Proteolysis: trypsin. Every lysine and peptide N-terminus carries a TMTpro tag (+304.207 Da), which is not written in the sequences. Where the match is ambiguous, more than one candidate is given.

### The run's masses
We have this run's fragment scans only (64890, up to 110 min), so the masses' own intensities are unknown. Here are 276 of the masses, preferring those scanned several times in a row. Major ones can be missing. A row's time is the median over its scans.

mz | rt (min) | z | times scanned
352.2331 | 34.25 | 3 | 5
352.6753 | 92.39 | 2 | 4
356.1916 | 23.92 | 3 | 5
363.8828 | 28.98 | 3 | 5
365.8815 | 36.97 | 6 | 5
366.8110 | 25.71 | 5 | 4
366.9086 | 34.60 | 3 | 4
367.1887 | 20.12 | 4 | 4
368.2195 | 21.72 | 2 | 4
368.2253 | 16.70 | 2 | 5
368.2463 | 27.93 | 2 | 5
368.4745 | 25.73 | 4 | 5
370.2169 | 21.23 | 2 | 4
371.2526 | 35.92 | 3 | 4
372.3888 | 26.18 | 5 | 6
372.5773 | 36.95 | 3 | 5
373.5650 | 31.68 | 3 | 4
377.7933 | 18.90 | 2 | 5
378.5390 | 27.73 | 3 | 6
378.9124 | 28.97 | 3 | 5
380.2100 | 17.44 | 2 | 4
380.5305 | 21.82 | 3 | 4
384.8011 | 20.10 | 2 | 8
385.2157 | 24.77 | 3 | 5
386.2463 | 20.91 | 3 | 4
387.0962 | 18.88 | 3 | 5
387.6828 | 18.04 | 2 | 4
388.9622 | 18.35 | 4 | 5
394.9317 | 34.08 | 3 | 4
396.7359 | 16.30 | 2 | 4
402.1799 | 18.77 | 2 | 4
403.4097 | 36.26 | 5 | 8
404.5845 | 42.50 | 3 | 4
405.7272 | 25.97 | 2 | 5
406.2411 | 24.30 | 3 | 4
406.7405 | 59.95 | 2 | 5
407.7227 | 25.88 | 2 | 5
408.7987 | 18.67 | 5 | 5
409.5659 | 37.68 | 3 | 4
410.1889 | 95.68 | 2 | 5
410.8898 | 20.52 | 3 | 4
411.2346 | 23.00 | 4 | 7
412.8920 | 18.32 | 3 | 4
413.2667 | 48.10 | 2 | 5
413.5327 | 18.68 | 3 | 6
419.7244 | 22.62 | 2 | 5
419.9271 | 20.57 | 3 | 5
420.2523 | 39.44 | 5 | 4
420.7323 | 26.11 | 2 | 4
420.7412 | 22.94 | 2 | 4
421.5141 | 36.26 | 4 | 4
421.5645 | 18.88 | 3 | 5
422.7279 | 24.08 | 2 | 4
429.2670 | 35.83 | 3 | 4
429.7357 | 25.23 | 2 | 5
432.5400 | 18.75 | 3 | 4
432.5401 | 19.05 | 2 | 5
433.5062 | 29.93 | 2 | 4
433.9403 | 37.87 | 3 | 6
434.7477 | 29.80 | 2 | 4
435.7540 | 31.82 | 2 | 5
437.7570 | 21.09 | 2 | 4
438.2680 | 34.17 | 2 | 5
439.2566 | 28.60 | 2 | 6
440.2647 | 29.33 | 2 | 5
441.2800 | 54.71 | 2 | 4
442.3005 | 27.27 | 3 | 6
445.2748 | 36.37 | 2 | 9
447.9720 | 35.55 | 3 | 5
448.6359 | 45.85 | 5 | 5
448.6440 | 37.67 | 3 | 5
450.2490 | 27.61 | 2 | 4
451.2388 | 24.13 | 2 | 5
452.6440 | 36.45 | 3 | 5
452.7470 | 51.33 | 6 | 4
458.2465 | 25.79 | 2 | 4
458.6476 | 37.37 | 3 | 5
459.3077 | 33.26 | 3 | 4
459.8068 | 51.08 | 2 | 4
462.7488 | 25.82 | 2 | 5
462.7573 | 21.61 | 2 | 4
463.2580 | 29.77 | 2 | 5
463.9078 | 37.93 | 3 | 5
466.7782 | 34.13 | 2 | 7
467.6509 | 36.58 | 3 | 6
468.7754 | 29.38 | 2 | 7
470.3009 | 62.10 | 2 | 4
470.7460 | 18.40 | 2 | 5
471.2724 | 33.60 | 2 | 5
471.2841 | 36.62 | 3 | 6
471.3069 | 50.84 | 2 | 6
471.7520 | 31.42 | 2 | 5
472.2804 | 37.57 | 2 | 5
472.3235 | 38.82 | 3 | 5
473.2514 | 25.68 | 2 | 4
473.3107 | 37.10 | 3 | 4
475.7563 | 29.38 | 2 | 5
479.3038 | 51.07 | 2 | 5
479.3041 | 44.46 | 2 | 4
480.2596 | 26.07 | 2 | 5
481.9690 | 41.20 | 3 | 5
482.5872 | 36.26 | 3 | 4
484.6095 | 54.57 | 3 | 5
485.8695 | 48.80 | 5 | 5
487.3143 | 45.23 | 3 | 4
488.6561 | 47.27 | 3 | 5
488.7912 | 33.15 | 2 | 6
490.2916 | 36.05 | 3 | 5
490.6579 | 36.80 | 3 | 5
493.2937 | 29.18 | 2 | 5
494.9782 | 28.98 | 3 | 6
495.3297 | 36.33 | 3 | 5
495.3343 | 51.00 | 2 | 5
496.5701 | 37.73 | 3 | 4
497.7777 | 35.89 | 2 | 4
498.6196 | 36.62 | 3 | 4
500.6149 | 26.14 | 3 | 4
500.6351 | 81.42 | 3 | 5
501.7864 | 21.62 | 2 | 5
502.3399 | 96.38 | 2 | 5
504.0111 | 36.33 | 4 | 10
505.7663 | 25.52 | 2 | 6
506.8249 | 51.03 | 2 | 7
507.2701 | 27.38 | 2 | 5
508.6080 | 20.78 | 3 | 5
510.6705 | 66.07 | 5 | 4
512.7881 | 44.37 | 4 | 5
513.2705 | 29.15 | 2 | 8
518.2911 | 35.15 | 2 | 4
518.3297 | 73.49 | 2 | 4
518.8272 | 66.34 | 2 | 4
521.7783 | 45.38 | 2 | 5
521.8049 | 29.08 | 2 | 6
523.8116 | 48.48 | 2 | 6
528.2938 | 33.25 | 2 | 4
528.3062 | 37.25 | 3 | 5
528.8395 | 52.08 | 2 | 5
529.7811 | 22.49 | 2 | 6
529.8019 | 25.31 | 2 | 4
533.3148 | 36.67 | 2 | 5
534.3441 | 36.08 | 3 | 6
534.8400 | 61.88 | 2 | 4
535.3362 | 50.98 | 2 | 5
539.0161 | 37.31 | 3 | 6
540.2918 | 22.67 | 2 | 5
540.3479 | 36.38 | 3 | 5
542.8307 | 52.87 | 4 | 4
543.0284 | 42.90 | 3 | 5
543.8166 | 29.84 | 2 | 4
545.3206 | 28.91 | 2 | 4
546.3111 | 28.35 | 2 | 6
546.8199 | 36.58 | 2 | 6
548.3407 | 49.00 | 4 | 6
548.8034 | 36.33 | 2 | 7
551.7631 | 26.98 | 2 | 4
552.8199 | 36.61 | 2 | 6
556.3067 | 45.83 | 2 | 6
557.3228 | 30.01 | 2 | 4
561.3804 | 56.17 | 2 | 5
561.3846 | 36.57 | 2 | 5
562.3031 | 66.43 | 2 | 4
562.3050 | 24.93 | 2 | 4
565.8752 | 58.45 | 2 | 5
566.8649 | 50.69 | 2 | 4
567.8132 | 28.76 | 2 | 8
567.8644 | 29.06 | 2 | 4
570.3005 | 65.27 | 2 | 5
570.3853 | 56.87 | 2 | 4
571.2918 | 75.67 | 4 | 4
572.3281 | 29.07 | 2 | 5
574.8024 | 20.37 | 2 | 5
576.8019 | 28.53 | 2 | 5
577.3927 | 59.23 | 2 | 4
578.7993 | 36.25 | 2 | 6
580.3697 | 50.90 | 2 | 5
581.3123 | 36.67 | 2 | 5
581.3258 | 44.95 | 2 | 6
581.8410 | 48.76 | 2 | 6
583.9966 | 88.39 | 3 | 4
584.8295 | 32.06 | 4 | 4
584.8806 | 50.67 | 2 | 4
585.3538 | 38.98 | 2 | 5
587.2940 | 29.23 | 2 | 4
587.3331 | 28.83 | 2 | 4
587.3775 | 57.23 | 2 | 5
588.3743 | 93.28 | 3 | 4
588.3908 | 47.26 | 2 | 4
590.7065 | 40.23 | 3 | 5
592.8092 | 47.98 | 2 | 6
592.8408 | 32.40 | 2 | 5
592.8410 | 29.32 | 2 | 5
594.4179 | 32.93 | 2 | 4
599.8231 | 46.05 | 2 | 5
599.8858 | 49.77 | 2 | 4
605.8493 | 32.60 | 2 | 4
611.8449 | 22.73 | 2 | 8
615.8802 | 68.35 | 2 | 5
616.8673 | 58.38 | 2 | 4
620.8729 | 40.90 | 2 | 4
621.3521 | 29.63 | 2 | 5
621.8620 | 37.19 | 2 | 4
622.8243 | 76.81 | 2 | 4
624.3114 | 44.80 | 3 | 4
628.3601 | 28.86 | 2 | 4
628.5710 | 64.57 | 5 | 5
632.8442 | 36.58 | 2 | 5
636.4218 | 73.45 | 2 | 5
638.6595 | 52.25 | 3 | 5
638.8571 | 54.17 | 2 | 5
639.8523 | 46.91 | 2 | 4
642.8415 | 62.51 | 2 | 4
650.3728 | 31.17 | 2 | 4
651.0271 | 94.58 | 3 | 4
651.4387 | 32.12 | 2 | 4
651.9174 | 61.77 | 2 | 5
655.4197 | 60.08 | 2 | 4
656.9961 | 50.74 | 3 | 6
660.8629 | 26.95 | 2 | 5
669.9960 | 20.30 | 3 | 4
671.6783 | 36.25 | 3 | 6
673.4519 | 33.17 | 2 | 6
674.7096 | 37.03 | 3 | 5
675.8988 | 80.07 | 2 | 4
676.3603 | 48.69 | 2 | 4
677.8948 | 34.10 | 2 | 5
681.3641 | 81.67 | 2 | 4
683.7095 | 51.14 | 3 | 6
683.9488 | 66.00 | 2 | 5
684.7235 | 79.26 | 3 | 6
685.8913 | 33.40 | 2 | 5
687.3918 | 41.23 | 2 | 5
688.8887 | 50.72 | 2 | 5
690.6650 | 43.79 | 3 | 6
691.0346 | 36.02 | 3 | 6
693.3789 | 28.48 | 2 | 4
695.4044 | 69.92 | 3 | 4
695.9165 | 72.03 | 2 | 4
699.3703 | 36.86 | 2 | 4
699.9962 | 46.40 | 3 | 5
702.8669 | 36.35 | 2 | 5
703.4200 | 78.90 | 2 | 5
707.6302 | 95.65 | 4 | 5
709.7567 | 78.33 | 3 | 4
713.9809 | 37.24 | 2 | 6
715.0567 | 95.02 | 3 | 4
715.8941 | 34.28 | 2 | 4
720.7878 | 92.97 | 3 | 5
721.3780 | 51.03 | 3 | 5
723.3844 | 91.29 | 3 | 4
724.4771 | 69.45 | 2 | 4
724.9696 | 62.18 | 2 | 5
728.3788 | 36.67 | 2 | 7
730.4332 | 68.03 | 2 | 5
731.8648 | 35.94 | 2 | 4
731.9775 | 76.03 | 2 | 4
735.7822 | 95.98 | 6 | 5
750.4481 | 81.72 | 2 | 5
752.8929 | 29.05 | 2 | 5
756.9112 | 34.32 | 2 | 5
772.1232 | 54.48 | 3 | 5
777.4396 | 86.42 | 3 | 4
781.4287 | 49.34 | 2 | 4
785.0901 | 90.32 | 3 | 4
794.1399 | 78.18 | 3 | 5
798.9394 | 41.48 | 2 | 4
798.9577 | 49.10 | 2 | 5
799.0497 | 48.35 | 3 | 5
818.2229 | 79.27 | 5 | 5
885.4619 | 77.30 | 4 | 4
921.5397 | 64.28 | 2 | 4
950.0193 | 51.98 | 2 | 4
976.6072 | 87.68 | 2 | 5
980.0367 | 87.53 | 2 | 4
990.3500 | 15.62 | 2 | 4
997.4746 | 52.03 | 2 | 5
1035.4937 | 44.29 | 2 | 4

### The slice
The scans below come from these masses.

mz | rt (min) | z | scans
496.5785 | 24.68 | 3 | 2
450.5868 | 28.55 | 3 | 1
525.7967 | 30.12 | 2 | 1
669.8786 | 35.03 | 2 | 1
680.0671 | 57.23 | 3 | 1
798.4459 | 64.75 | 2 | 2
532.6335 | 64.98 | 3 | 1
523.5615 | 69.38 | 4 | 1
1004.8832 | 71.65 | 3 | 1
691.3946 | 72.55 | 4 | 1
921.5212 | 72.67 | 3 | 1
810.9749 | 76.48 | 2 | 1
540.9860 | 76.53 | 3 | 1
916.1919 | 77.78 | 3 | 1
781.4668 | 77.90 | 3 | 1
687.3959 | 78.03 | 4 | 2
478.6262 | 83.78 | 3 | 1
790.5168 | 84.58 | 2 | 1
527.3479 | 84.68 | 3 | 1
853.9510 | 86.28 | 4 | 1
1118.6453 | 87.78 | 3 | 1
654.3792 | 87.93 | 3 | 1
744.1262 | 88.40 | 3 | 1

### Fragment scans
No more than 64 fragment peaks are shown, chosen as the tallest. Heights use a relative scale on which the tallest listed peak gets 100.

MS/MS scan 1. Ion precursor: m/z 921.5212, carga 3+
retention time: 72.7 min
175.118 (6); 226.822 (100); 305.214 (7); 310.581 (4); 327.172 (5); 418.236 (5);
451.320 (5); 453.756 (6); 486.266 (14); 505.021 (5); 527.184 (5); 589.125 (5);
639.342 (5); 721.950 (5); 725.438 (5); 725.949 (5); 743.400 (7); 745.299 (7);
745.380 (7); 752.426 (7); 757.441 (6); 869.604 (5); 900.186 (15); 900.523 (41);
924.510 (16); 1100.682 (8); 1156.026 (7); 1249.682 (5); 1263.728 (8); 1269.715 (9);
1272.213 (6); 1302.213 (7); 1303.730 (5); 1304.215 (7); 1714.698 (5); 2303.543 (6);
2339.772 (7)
Best match: NYGITAPIDVHLM(ox)VKPVDR [90%]
Fragment assignments: 175.12 y1; 305.21 intact tag; 486.27 y4; 639.34 b3; 743.40 b11^2; 752.43 b4; 757.44 y10^2; 900.19 precursor-64^3; 900.52 precursor-64^3 isotope; 924.51 b6; 1249.68 b9

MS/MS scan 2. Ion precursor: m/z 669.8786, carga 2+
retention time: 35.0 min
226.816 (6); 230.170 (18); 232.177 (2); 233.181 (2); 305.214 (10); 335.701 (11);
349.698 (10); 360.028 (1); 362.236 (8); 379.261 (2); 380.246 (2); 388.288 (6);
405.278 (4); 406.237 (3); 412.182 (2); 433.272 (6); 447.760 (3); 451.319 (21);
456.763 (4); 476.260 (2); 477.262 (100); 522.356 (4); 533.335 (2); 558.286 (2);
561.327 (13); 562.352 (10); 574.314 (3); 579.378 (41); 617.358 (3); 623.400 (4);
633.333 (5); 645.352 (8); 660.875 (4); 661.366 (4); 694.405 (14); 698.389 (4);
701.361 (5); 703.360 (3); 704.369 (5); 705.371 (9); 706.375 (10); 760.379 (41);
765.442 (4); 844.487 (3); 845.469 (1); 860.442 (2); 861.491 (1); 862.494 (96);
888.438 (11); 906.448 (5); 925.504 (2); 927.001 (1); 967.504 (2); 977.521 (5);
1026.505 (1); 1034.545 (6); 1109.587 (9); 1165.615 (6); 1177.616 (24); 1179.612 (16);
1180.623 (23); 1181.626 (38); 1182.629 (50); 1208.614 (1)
Best match: GDPADQK [99%]
Fragment assignments: 305.21 intact tag; 362.24 b1; 412.18 internal PADQ; 451.32 y1; 477.26 b2; 562.35 y2-17; 574.31 b3; 579.38 y2; 617.36 a4; 645.35 b4; 660.88 precursor-18^2; 661.37 precursor-17^2; 694.41 y3; 760.38 b5; 765.44 y4; 844.49 y5-18; 845.47 y5-17; 860.44 a6; 862.49 y5; 888.44 b6; 977.52 y6

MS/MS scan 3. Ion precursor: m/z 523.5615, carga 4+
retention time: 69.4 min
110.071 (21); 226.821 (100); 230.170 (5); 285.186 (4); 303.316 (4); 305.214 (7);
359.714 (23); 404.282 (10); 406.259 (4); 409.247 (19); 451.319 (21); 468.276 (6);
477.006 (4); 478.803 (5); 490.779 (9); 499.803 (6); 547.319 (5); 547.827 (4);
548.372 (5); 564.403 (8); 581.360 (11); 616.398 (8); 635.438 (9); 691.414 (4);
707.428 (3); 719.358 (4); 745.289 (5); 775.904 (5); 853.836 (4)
Best match: YLHVYIPHEALK [99%]
Fragment assignments: 110.07 H immonium; 305.21 intact tag; 359.71 b3^2; 409.25 b4^2; 451.32 y1; 468.28 b1; 490.78 b5^2; 499.80 y6^2; 547.32 b6^2; 547.83 y7-17^2; 564.40 y2; 581.36 b2; 635.44 y3

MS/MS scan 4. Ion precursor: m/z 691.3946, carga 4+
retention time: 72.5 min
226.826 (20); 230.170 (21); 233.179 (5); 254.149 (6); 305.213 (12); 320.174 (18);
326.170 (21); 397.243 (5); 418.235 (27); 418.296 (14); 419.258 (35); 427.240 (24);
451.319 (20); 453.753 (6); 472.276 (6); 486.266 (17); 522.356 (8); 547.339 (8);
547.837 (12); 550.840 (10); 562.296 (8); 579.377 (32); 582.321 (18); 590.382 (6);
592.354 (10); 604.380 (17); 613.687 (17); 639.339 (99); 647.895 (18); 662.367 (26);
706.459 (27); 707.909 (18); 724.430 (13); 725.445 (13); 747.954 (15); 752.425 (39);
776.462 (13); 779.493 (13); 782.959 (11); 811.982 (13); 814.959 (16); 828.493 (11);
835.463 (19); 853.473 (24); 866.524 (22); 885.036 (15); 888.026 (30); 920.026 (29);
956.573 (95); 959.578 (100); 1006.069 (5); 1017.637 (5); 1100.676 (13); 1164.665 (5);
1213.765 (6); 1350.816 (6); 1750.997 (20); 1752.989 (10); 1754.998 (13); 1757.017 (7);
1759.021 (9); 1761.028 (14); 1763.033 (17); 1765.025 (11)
Same neutral mass as scan 1, in a different charge state and at about the same time. The peaks in common include scan 1's b3, b4 and y4.
Best match: NYGITAPIDVHLM(ox)VKPVDR [99%]
Fragment assignments: 305.21 intact tag; 326.17 internal PID; 419.26 b1; 472.28 y9^3; 486.27 y4; 562.30 internal PIDVH; 582.32 b2; 613.69 y13^3; 639.34 b3; 707.91 y9^2; 724.43 a4; 752.43 b4; 776.46 internal M(ox)VKP; 782.96 y11-64^2; 814.96 y11^2; 835.46 b5-18; 853.47 b5; 888.03 y13-64^2; 920.03 y13^2; 1006.07 y15^2; 1017.64 y6; 1100.68 y7-64; 1164.67 y7; 1213.77 y8-64; 1350.82 y9-64

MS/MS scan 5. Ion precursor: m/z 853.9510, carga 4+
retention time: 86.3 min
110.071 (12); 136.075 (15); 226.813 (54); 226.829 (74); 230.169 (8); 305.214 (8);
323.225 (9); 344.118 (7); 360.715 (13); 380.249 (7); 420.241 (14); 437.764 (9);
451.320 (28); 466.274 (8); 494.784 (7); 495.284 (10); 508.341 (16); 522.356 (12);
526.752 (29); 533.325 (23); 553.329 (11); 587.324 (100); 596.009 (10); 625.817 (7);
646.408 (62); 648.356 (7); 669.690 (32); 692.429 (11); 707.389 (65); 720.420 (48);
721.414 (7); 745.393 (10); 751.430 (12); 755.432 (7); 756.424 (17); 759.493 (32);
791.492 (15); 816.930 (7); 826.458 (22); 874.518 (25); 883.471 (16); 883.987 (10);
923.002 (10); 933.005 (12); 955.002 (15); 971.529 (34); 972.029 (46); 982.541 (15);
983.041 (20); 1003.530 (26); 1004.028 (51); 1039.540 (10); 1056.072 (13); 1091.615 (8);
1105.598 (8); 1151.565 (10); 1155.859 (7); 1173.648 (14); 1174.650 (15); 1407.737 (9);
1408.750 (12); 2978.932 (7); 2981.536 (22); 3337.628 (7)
Best match: DLILDGGNAYAPPGGMGTAVFHVVSM(ox)AK [90%]
Fragment assignments: 110.07 H immonium; 136.08 Y immonium; 305.21 intact tag; 344.12 internal DGGN; 420.24 b1; 451.32 y1; 522.36 y2; 533.33 b2; 646.41 b3; 692.43 y4-64; 756.42 y4; 759.49 b4; 791.49 y5-64; 874.52 b5; 923.00 y16-64^2; 955.00 y16^2; 971.53 y17-64^2; 972.03 y17-64^2 isotope; 1003.53 y17^2; 1004.03 y17^2 isotope; 1091.62 y7; 1173.65 b9; 1174.65 b9 isotope; 1407.74 b11; 1408.75 b11 isotope

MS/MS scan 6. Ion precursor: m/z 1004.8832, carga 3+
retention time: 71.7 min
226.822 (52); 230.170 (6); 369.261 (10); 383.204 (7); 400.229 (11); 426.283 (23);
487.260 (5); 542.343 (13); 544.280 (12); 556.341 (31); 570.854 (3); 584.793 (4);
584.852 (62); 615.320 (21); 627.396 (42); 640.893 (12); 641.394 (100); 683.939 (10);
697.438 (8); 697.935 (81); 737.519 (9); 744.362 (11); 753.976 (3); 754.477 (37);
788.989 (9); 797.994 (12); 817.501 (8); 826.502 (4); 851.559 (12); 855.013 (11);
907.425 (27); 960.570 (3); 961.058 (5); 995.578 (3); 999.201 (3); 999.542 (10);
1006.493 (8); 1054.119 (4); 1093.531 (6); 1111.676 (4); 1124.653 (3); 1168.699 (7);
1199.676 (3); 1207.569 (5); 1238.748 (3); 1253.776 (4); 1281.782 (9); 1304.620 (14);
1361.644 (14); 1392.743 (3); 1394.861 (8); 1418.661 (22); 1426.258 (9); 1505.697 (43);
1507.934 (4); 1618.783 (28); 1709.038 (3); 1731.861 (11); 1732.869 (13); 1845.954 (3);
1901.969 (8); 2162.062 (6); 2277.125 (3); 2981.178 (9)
Best match: KNPYGIILSGGPNSVYEAGSPQR [99%]
Fragment assignments: 369.26 b1^2; 383.20 y3-17; 400.23 y3; 426.28 b2^2; 487.26 y4; 544.28 y5; 556.34 b4^2; 584.85 b5^2; 615.32 y6; 641.39 b6^2; 697.94 b7^2; 737.52 b1; 744.36 y7; 754.48 b8^2; 788.99 b9-18^2; 797.99 b9^2; 817.50 b10-18^2; 826.50 b10^2; 851.56 b2; 855.01 b11^2; 907.43 y8; 960.57 b13^2; 999.20 precursor-17^3; 999.54 precursor-17^3 isotope; 1006.49 y9; 1093.53 y10; 1111.68 b4; 1168.70 b5; 1199.68 b17^2; 1207.57 y11; 1281.78 b6; 1304.62 y12; 1361.64 y13; 1394.86 b7; 1418.66 y14; 1505.70 y15; 1507.93 b8; 1618.78 y16; 1709.04 b11; 1731.86 y17; 1732.87 y17 isotope; 1901.97 y19

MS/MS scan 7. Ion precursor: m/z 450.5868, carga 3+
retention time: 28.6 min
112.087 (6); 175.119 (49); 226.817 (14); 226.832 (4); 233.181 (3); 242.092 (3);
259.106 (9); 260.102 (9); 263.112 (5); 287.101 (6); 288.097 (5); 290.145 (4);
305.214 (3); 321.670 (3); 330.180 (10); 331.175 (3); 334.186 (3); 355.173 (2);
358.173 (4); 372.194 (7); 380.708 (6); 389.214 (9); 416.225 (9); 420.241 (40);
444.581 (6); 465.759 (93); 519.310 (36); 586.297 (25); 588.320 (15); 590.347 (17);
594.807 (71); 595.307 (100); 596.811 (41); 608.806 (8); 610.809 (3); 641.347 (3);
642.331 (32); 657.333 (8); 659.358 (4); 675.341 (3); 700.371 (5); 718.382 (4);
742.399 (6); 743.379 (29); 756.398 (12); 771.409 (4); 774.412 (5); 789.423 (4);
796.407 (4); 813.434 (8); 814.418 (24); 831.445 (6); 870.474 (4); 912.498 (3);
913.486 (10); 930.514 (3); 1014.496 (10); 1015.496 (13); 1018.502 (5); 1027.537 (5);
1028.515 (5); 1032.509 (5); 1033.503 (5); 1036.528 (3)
Best match: DVATGGRVDR [99%]
Fragment assignments: 112.09 R-17 immonium; 175.12 y1; 290.15 y2; 305.21 intact tag; 321.67 y6-17^2; 330.18 y6^2; 380.71 y7^2; 389.21 y3; 416.23 y8^2; 420.24 b1; 444.58 precursor-18^3; 465.76 y9^2; 519.31 b2; 588.32 b9^2; 590.35 b3; 641.35 y6-18; 642.33 y6-17; 659.36 y6; 742.40 y7-18; 743.38 y7-17; 813.43 y8-18; 814.42 y8-17; 831.45 y8; 912.50 y9-18; 913.49 y9-17; 930.51 y9

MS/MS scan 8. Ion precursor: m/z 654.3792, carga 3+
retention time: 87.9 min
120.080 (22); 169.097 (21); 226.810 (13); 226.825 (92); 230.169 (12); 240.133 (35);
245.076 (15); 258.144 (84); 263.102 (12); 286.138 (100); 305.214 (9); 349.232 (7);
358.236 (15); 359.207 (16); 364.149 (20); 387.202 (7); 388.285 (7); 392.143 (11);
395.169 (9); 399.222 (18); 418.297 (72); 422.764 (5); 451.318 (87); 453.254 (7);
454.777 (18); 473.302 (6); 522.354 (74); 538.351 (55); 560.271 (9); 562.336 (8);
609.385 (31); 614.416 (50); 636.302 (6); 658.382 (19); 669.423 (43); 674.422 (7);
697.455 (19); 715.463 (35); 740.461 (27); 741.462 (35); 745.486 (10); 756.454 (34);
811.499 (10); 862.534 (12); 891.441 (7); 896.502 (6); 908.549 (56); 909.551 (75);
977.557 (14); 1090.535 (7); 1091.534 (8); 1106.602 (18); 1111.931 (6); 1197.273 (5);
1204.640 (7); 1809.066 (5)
Best match: IPVTFDEVFASK [99%]
Fragment assignments: 120.08 F immonium; 305.21 intact tag; 364.15 internal TFD; 392.14 internal FDE; 418.30 b1; 451.32 y1; 538.35 y2; 560.27 internal PVTFD; 609.39 y3; 614.42 b3; 697.46 b4-18; 715.46 b4; 756.45 y4; 862.53 b5; 977.56 b6; 1106.60 b7

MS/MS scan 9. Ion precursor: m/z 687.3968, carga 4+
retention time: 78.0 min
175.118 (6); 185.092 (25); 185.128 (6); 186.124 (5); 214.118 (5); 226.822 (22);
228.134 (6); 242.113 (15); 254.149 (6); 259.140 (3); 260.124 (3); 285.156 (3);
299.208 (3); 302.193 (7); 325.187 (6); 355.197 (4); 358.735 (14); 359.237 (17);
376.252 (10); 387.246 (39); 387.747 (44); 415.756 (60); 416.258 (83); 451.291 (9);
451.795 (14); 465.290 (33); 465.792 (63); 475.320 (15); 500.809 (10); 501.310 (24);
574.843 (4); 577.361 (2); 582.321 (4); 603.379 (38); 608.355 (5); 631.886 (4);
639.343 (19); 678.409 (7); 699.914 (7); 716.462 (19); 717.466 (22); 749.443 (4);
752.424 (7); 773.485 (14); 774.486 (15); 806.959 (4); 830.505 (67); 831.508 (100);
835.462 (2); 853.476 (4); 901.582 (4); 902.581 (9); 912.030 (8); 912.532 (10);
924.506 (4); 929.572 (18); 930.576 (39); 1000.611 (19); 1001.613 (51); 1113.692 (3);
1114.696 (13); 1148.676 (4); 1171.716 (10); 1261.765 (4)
Relative to scan 1, the neutral mass is about 15.98 Da lighter. Recurring here: that scan's b3, b4, b6 and y1. Shifted by that mass, divided by the ion's charge: scan 1's y10^2 to 749.44.
Best match: NYGITAPIDVHLMVKPVDR [90%]
Fragment assignments: 175.12 y1; 500.81 y6-17^2; 574.84 y7^2; 582.32 b2; 608.36 y13^3; 639.34 b3; 699.91 y9^2; 749.44 y10^2; 752.42 b4; 806.96 y11^2; 835.46 b5-18; 853.48 b5; 912.03 y13^2; 912.53 y13^2 isotope; 924.51 b6; 1000.61 y6-17; 1148.68 y7; 1261.77 y8

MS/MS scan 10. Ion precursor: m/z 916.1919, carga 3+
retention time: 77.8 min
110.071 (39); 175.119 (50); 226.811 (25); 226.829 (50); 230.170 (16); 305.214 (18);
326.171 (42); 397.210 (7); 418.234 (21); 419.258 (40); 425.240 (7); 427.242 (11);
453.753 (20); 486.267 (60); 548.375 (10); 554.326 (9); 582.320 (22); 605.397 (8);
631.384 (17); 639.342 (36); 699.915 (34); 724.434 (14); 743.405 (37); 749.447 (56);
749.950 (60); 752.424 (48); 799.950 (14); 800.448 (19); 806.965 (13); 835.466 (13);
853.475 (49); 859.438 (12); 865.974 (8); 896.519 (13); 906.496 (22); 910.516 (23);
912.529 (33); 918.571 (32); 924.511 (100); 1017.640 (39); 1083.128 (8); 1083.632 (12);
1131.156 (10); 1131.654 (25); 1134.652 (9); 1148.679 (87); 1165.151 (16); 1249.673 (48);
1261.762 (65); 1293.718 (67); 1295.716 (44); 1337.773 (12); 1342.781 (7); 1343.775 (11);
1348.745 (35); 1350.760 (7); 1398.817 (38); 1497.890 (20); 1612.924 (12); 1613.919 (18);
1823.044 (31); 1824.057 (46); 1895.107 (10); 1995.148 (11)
The same neutral mass as scan 9, at another charge and at about the same time. The peaks in common include that scan's b5, b6, y1, y7, y8, y9^2, y10^2 and y11^2.
Best match: NYGITAPIDVHLMVKPVDR [99%]
Fragment assignments: 110.07 H immonium; 175.12 y1; 305.21 intact tag; 326.17 internal PID; 397.21 internal APID; 419.26 b1; 425.24 internal PIDV; 486.27 y4; 554.33 a2; 582.32 b2; 631.38 y8^2; 639.34 b3; 699.92 y9^2; 724.43 a4; 743.41 b11^2; 749.45 y10^2; 749.95 y10^2 isotope; 752.42 b4; 799.95 b12^2; 800.45 b12^2 isotope; 806.97 y11^2; 835.47 b5-18; 853.48 b5; 896.52 a6; 906.50 b6-18; 910.52 precursor-17^3; 918.57 y5; 924.51 b6; 1017.64 y6; 1083.13 y17^2; 1083.63 y17^2 isotope; 1131.16 b15^2; 1131.65 y7-17; 1134.65 b8; 1148.68 y7; 1249.67 b9; 1261.76 y8; 1348.75 b10; 1398.82 y9; 1497.89 y10; 1612.92 y11; 1613.92 y11 isotope; 1823.04 y13; 1824.06 y13 isotope; 1995.15 y15

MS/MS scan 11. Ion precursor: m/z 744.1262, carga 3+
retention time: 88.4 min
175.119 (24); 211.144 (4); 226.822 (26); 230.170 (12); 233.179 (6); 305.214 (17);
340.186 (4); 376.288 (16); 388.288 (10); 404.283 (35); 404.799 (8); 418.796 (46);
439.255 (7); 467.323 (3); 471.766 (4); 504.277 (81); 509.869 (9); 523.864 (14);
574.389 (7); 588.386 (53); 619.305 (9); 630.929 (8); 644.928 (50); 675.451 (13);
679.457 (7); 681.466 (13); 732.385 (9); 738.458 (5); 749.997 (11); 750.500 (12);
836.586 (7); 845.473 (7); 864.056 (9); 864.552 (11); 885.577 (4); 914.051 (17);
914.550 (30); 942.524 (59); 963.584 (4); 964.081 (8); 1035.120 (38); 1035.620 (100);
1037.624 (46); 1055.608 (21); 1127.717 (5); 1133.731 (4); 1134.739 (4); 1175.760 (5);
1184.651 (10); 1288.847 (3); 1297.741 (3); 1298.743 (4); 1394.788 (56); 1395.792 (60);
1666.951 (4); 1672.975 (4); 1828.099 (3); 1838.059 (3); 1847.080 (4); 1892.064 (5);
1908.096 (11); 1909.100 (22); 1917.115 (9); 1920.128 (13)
Best match: VKPLELPLLDSLER [99%]
Fragment assignments: 175.12 y1; 211.14 internal PL; 305.21 intact tag; 340.19 internal PLE; 376.29 a1; 404.28 b1; 418.80 b2^2; 439.26 internal PLLD; 467.32 b3^2; 471.77 y8^2; 504.28 y4; 523.86 b4^2; 588.39 b5^2; 619.31 y5; 644.93 b6^2; 732.39 y6; 738.46 precursor-17^3; 750.00 b8^2; 750.50 b8^2 isotope; 836.59 b2; 845.47 y7; 864.06 b10^2; 864.55 b10^2 isotope; 914.05 y13^2; 914.55 y13^2 isotope; 942.52 y8; 1055.61 y9; 1175.76 b5; 1184.65 y10; 1288.85 b6; 1297.74 y11; 1298.74 y11 isotope; 1394.79 y12; 1395.79 y12 isotope

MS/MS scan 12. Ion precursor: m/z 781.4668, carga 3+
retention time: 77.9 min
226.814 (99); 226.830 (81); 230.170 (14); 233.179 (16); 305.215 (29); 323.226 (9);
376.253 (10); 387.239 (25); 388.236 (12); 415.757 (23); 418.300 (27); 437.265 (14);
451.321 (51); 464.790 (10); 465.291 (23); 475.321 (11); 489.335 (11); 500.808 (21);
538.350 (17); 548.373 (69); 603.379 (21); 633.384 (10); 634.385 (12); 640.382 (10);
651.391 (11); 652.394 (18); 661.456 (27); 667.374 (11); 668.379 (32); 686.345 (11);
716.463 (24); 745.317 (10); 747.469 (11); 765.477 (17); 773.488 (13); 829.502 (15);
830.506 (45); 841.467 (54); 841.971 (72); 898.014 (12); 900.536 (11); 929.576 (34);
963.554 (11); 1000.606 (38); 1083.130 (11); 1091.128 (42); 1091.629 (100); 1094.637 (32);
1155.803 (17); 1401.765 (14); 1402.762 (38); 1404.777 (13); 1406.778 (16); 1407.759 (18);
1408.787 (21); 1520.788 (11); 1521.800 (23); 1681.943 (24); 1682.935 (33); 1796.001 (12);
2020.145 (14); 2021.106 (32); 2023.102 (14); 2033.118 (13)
Best match: IAQSGRPGPVWIDIPK [60%] / LAQSGRPGPVWIDIPK [30%]
Fragment assignments for the first candidate: 305.22 intact tag; 418.30 b1; 451.32 y1; 489.34 b2; 548.37 y2; 634.39 b10^2; 661.46 y3; 841.47 b13^2; 841.97 b13^2 isotope; 898.01 b14^2; 1681.94 b13; 1682.94 b13 isotope

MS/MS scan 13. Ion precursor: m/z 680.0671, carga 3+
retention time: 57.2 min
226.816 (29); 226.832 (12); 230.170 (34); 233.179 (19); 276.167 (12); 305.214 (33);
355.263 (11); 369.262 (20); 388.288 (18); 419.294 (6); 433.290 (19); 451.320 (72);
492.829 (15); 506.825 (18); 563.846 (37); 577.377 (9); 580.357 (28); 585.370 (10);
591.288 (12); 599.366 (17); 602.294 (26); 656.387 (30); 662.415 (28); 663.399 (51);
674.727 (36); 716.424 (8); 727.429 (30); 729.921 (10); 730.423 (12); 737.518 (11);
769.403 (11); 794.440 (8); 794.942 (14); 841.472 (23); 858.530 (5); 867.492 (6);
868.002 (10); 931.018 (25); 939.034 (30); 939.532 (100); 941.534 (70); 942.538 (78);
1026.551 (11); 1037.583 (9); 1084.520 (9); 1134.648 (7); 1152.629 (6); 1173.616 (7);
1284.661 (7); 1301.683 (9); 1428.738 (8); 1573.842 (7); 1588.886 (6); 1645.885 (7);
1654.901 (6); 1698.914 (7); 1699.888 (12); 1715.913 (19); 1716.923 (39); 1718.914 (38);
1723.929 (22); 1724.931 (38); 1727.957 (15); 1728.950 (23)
Best match: KQFNANFEK [99%]
Fragment assignments: 305.21 intact tag; 369.26 b1^2; 433.29 b2^2; 451.32 y1; 506.83 b3^2; 563.85 b4^2; 580.36 y2; 599.37 b5^2; 656.39 b6^2; 727.43 y3; 729.92 b7^2; 730.42 b7^2 isotope; 737.52 b1; 794.44 b8^2; 794.94 b8^2 isotope; 841.47 y4; 1026.55 y6; 1173.62 y7; 1284.66 y8-17; 1301.68 y8

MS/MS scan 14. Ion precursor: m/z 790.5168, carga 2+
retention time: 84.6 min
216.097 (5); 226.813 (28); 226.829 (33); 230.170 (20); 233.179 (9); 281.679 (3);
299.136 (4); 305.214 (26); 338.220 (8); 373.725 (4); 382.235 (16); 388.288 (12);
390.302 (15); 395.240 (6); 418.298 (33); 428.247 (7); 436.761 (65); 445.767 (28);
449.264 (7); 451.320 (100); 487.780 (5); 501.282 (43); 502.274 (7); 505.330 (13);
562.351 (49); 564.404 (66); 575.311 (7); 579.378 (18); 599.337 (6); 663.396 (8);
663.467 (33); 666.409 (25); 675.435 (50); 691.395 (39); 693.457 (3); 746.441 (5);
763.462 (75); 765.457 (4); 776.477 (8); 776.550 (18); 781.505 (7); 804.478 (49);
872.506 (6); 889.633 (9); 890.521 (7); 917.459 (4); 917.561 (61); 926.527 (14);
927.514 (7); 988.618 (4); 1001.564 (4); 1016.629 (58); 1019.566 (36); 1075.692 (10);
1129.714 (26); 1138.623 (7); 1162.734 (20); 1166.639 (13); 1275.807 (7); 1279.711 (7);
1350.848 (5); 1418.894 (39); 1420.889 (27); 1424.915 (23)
Best match: LSGELLVLK [65%] / ISGELLVLK [35%]
Fragment assignments for the first candidate: 305.21 intact tag; 390.30 a1; 418.30 b1; 451.32 y1; 505.33 b2; 562.35 b3; 564.40 y2; 663.40 a4; 663.47 y3; 691.40 b4; 776.55 y4; 781.51 precursor-18^2; 804.48 b5; 889.63 y5; 917.56 b6; 1016.63 b7; 1129.71 b8; 1162.73 y8
Apparently also in the isolation window: GSLLNTEFLYYPSQK, 3+, precursor 790.11. Ions: 449.26 b2; 579.38 y2; 666.41 y3; 675.44 b4; 763.46 y4; 890.52 b6; 926.53 y5; 1019.57 b7; 1166.64 b8; 1279.71 b9

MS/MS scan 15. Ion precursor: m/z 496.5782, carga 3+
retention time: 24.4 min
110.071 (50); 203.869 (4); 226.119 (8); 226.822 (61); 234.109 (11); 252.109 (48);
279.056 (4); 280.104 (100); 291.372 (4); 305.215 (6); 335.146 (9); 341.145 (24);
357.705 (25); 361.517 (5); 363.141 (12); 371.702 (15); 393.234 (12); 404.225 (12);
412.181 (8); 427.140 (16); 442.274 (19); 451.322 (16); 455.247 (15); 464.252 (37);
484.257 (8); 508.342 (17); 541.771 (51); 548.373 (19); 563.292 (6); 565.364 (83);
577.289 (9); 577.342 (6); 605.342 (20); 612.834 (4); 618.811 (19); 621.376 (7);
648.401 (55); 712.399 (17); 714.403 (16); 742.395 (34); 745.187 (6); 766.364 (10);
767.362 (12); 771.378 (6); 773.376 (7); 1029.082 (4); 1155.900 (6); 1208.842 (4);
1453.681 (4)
Best match: HYHPQDATTN [99%]
Fragment assignments: 110.07 H immonium; 234.11 y2; 305.22 intact tag; 341.15 internal PQD; 371.70 b3^2; 412.18 internal PQDA; 442.27 b1; 484.26 b5^2; 541.77 b6^2; 577.29 b7^2; 577.34 a2; 605.34 b2; 618.81 b8-18^2; 714.40 a3; 742.40 b3

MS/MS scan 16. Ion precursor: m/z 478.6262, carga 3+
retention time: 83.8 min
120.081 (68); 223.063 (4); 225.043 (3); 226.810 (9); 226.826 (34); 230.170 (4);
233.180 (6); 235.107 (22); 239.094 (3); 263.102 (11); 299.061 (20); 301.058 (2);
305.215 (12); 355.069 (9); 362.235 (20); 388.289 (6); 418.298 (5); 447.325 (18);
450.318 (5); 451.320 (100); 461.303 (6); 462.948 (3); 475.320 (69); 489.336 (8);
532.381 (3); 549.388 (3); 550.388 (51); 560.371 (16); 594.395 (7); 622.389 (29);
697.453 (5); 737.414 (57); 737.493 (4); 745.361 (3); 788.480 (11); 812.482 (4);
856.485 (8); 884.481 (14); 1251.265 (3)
Best match: GLFN(deam)FVK [99%]
Fragment assignments: 120.08 F immonium; 235.11 internal FN(deam)-28; 263.10 internal FN(deam); 305.22 intact tag; 362.24 b1; 447.33 a2; 451.32 y1; 475.32 b2; 532.38 y2-18; 550.39 y2; 594.40 a3; 622.39 b3; 697.45 y3; 737.41 b4; 812.48 y4; 856.49 a5; 884.48 b5

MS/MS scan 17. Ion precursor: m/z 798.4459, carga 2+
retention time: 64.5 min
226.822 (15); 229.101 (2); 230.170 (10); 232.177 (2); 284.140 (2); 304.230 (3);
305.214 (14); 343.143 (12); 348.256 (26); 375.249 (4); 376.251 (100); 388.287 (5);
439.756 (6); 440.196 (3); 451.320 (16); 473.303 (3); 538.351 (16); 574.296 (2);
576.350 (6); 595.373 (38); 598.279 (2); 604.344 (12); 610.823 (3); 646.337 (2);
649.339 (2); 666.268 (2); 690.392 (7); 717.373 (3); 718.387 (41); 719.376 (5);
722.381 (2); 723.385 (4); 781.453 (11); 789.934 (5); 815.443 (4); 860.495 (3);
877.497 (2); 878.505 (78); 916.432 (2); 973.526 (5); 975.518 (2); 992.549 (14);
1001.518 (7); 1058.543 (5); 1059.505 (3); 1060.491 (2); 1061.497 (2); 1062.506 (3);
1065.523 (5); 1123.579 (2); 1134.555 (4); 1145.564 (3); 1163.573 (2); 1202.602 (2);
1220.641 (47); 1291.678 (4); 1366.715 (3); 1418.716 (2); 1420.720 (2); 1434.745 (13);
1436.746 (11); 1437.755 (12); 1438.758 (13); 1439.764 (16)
Best match: APMNPWGSK [99%]
Fragment assignments: 229.10 internal PM; 284.14 internal PW; 305.21 intact tag; 343.14 internal PMN; 348.26 a1; 376.25 b1; 439.76 y5^2; 440.20 internal PMNP; 451.32 y1; 473.30 b2; 538.35 y2; 576.35 a3; 595.37 y3; 604.34 b3; 610.82 y8^2; 690.39 a4; 718.39 b4; 781.45 y4; 789.93 precursor-17^2; 815.44 b5; 860.50 y5-18; 878.51 y5; 973.53 a6; 975.52 y6-17; 992.55 y6; 1001.52 b6; 1058.54 b7; 1123.58 y7; 1145.56 b8; 1220.64 y8

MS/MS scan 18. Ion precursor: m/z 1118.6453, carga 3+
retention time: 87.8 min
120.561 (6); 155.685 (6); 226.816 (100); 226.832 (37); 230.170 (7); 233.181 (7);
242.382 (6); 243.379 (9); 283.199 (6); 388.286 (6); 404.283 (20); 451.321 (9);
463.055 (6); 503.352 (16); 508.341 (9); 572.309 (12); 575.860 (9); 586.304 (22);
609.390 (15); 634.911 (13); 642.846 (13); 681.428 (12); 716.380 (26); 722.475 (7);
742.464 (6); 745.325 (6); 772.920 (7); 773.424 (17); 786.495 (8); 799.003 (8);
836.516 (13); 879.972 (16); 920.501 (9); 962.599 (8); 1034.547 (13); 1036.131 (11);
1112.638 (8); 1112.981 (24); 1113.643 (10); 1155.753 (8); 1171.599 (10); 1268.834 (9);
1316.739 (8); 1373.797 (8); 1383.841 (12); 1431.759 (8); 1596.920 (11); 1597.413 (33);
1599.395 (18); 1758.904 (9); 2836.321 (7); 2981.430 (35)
Best match: VVSGGTDNHLFLVDLVDKNLTGK [99%]
Fragment assignments: 404.28 b1; 451.32 y1; 503.35 b2; 508.34 y2; 586.30 b9^2; 609.39 y3; 634.91 y6^2; 642.85 b10^2; 716.38 b11^2; 722.48 y4; 772.92 b12^2; 836.52 y5; 879.97 b14^2; 920.50 b7; 1034.55 b8; 1112.64 precursor-18^3; 1112.98 precursor-17^3; 1171.60 b9; 1316.74 b19^2; 1383.84 y7; 1431.76 b11

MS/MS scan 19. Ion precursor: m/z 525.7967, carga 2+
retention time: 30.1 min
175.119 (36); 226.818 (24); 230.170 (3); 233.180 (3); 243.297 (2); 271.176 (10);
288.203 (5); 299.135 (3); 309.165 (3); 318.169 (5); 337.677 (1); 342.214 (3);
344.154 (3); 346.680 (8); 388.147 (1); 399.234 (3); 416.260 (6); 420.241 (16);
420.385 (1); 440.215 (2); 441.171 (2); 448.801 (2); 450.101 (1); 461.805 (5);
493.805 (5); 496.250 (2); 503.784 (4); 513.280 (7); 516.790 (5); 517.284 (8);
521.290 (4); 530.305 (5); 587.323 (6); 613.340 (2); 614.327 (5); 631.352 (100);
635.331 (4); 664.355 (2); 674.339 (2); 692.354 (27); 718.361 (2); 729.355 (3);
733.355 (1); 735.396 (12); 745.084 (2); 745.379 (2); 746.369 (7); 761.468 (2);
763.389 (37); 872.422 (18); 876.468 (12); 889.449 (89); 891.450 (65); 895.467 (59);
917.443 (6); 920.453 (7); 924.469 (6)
Best match: DTNGALR [95%]
Fragment assignments: 175.12 y1; 271.18 y2-17; 288.20 y2; 342.21 y3-17; 344.15 internal TNGA; 399.23 y4-17; 416.26 y4; 420.24 b1; 513.28 y5-17; 516.79 precursor-18^2; 517.28 precursor-17^2; 521.29 b2; 530.31 y5; 613.34 y6-18; 614.33 y6-17; 631.35 y6; 635.33 b3; 664.36 a4; 674.34 b4-18; 692.35 b4; 735.40 a5; 745.38 b5-18; 746.37 b5-17; 763.39 b5; 876.47 b6

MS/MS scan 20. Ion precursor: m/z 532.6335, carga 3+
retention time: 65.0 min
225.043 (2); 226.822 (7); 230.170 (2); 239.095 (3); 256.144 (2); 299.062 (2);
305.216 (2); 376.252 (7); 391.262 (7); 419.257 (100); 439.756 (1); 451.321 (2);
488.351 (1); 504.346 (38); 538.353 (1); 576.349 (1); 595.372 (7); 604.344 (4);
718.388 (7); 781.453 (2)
The same neutral mass as scan 17, in a different charge state and at about the same time. The peaks in common include scan 17's b1, b3, b4, y1, y2, y3, y4 and y5^2.
Best match: APMNPWGSK [99%]
Fragment assignments: 305.22 intact tag; 376.25 b1; 439.76 y5^2; 451.32 y1; 538.35 y2; 576.35 a3; 595.37 y3; 604.34 b3; 718.39 b4; 781.45 y4

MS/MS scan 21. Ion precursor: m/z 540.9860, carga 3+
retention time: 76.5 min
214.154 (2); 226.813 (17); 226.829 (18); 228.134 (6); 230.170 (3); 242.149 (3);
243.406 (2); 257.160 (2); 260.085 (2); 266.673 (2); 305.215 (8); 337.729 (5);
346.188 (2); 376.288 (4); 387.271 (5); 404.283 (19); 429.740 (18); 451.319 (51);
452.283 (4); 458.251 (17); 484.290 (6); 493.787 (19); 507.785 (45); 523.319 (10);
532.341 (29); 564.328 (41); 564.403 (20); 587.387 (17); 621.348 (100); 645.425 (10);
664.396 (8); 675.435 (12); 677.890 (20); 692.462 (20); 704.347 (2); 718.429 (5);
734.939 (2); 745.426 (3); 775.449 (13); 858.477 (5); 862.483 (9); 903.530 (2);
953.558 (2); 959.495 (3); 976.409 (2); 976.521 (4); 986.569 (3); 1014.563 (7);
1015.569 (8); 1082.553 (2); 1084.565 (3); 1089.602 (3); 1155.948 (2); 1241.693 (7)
Best match: VQLNSGMSLIVR [99%]
Fragment assignments: 257.16 y2-17; 305.22 intact tag; 376.29 a1; 387.27 y3; 404.28 b1; 532.34 b2; 587.39 y5; 645.43 b3; 718.43 y6; 775.45 y7; 862.48 y8; 959.50 y9-17; 976.52 y9; 1089.60 y10
Apparently also in the isolation window: RPANDGVINLIQIK, 4+, precursor 540.58. Ions: 451.32 y1; 564.40 y2; 692.46 y3; 858.48 b5; 1014.56 b7; 1241.69 b9

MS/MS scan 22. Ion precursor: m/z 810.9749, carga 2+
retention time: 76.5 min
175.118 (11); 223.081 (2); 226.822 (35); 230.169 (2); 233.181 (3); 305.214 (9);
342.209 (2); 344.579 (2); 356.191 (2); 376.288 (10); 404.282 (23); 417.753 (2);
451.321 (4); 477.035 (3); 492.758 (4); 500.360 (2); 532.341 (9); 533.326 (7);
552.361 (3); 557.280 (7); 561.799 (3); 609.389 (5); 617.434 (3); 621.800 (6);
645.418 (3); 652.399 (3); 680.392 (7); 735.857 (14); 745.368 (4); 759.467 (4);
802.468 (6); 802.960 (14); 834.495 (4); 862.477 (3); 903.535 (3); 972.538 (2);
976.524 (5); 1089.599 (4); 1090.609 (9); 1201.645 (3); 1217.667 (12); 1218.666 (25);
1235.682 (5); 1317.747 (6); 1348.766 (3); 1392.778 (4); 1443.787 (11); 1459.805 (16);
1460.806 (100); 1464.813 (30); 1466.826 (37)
The same neutral mass as scan 21, in a different charge state and at about the same time. Recurring here: that scan's b1, b2, b3, y8, y9 and y10.
Best match: VQLNSGMSLIVR [99%]
Fragment assignments: 175.12 y1; 305.21 intact tag; 376.29 a1; 404.28 b1; 500.36 y4; 532.34 b2; 617.43 a3; 645.42 b3; 759.47 b4; 802.47 precursor-17^2; 862.48 y8; 976.52 y9; 1089.60 y10; 1217.67 y11

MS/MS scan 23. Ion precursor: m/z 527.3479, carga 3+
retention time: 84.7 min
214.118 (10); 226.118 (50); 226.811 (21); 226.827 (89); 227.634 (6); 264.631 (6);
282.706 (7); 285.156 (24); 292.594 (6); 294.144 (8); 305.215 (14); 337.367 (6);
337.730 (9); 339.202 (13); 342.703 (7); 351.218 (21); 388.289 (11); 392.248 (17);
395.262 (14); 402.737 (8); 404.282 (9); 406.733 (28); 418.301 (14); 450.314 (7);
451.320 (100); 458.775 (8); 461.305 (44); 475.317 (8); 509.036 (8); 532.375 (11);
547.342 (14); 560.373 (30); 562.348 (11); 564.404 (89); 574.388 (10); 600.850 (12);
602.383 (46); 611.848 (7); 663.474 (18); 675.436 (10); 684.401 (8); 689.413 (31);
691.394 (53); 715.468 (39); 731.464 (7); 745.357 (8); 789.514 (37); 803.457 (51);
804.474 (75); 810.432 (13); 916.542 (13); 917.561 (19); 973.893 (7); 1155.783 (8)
Best match: LSGELLVLK [65%] / ISGELLVLK [35%]
Fragment assignments for the first candidate: 282.71 y2^2; 305.22 intact tag; 418.30 b1; 451.32 y1; 562.35 b3; 564.40 y2; 663.47 y3; 691.39 b4; 804.47 b5; 917.56 b6

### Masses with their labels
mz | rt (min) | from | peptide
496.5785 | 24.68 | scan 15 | HYHPQDATTN
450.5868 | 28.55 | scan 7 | DVATGGRVDR
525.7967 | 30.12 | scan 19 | DTNGALR
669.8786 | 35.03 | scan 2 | GDPADQK
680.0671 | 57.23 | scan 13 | KQFNANFEK
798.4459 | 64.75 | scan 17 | APMNPWGSK
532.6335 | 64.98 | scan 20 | APMNPWGSK
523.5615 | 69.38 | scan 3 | YLHVYIPHEALK
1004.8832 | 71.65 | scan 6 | KNPYGIILSGGPNSVYEAGSPQR
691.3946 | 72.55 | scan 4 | NYGITAPIDVHLM(ox)VKPVDR
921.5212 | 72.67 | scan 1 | NYGITAPIDVHLM(ox)VKPVDR
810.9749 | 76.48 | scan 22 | VQLNSGMSLIVR
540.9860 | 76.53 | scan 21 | VQLNSGMSLIVR
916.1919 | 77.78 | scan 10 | NYGITAPIDVHLMVKPVDR
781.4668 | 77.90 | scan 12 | IAQSGRPGPVWIDIPK (I or L uncertain)
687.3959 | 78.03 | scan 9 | NYGITAPIDVHLMVKPVDR
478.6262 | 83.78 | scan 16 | GLFN(deam)FVK
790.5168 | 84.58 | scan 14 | LSGELLVLK (I or L uncertain)
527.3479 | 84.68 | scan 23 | LSGELLVLK (I or L uncertain)
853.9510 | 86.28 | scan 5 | DLILDGGNAYAPPGGMGTAVFHVVSM(ox)AK
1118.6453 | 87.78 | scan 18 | VVSGGTDNHLFLVDLVDKNLTGK
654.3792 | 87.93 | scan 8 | IPVTFDEVFASK
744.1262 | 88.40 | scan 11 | VKPLELPLLDSLER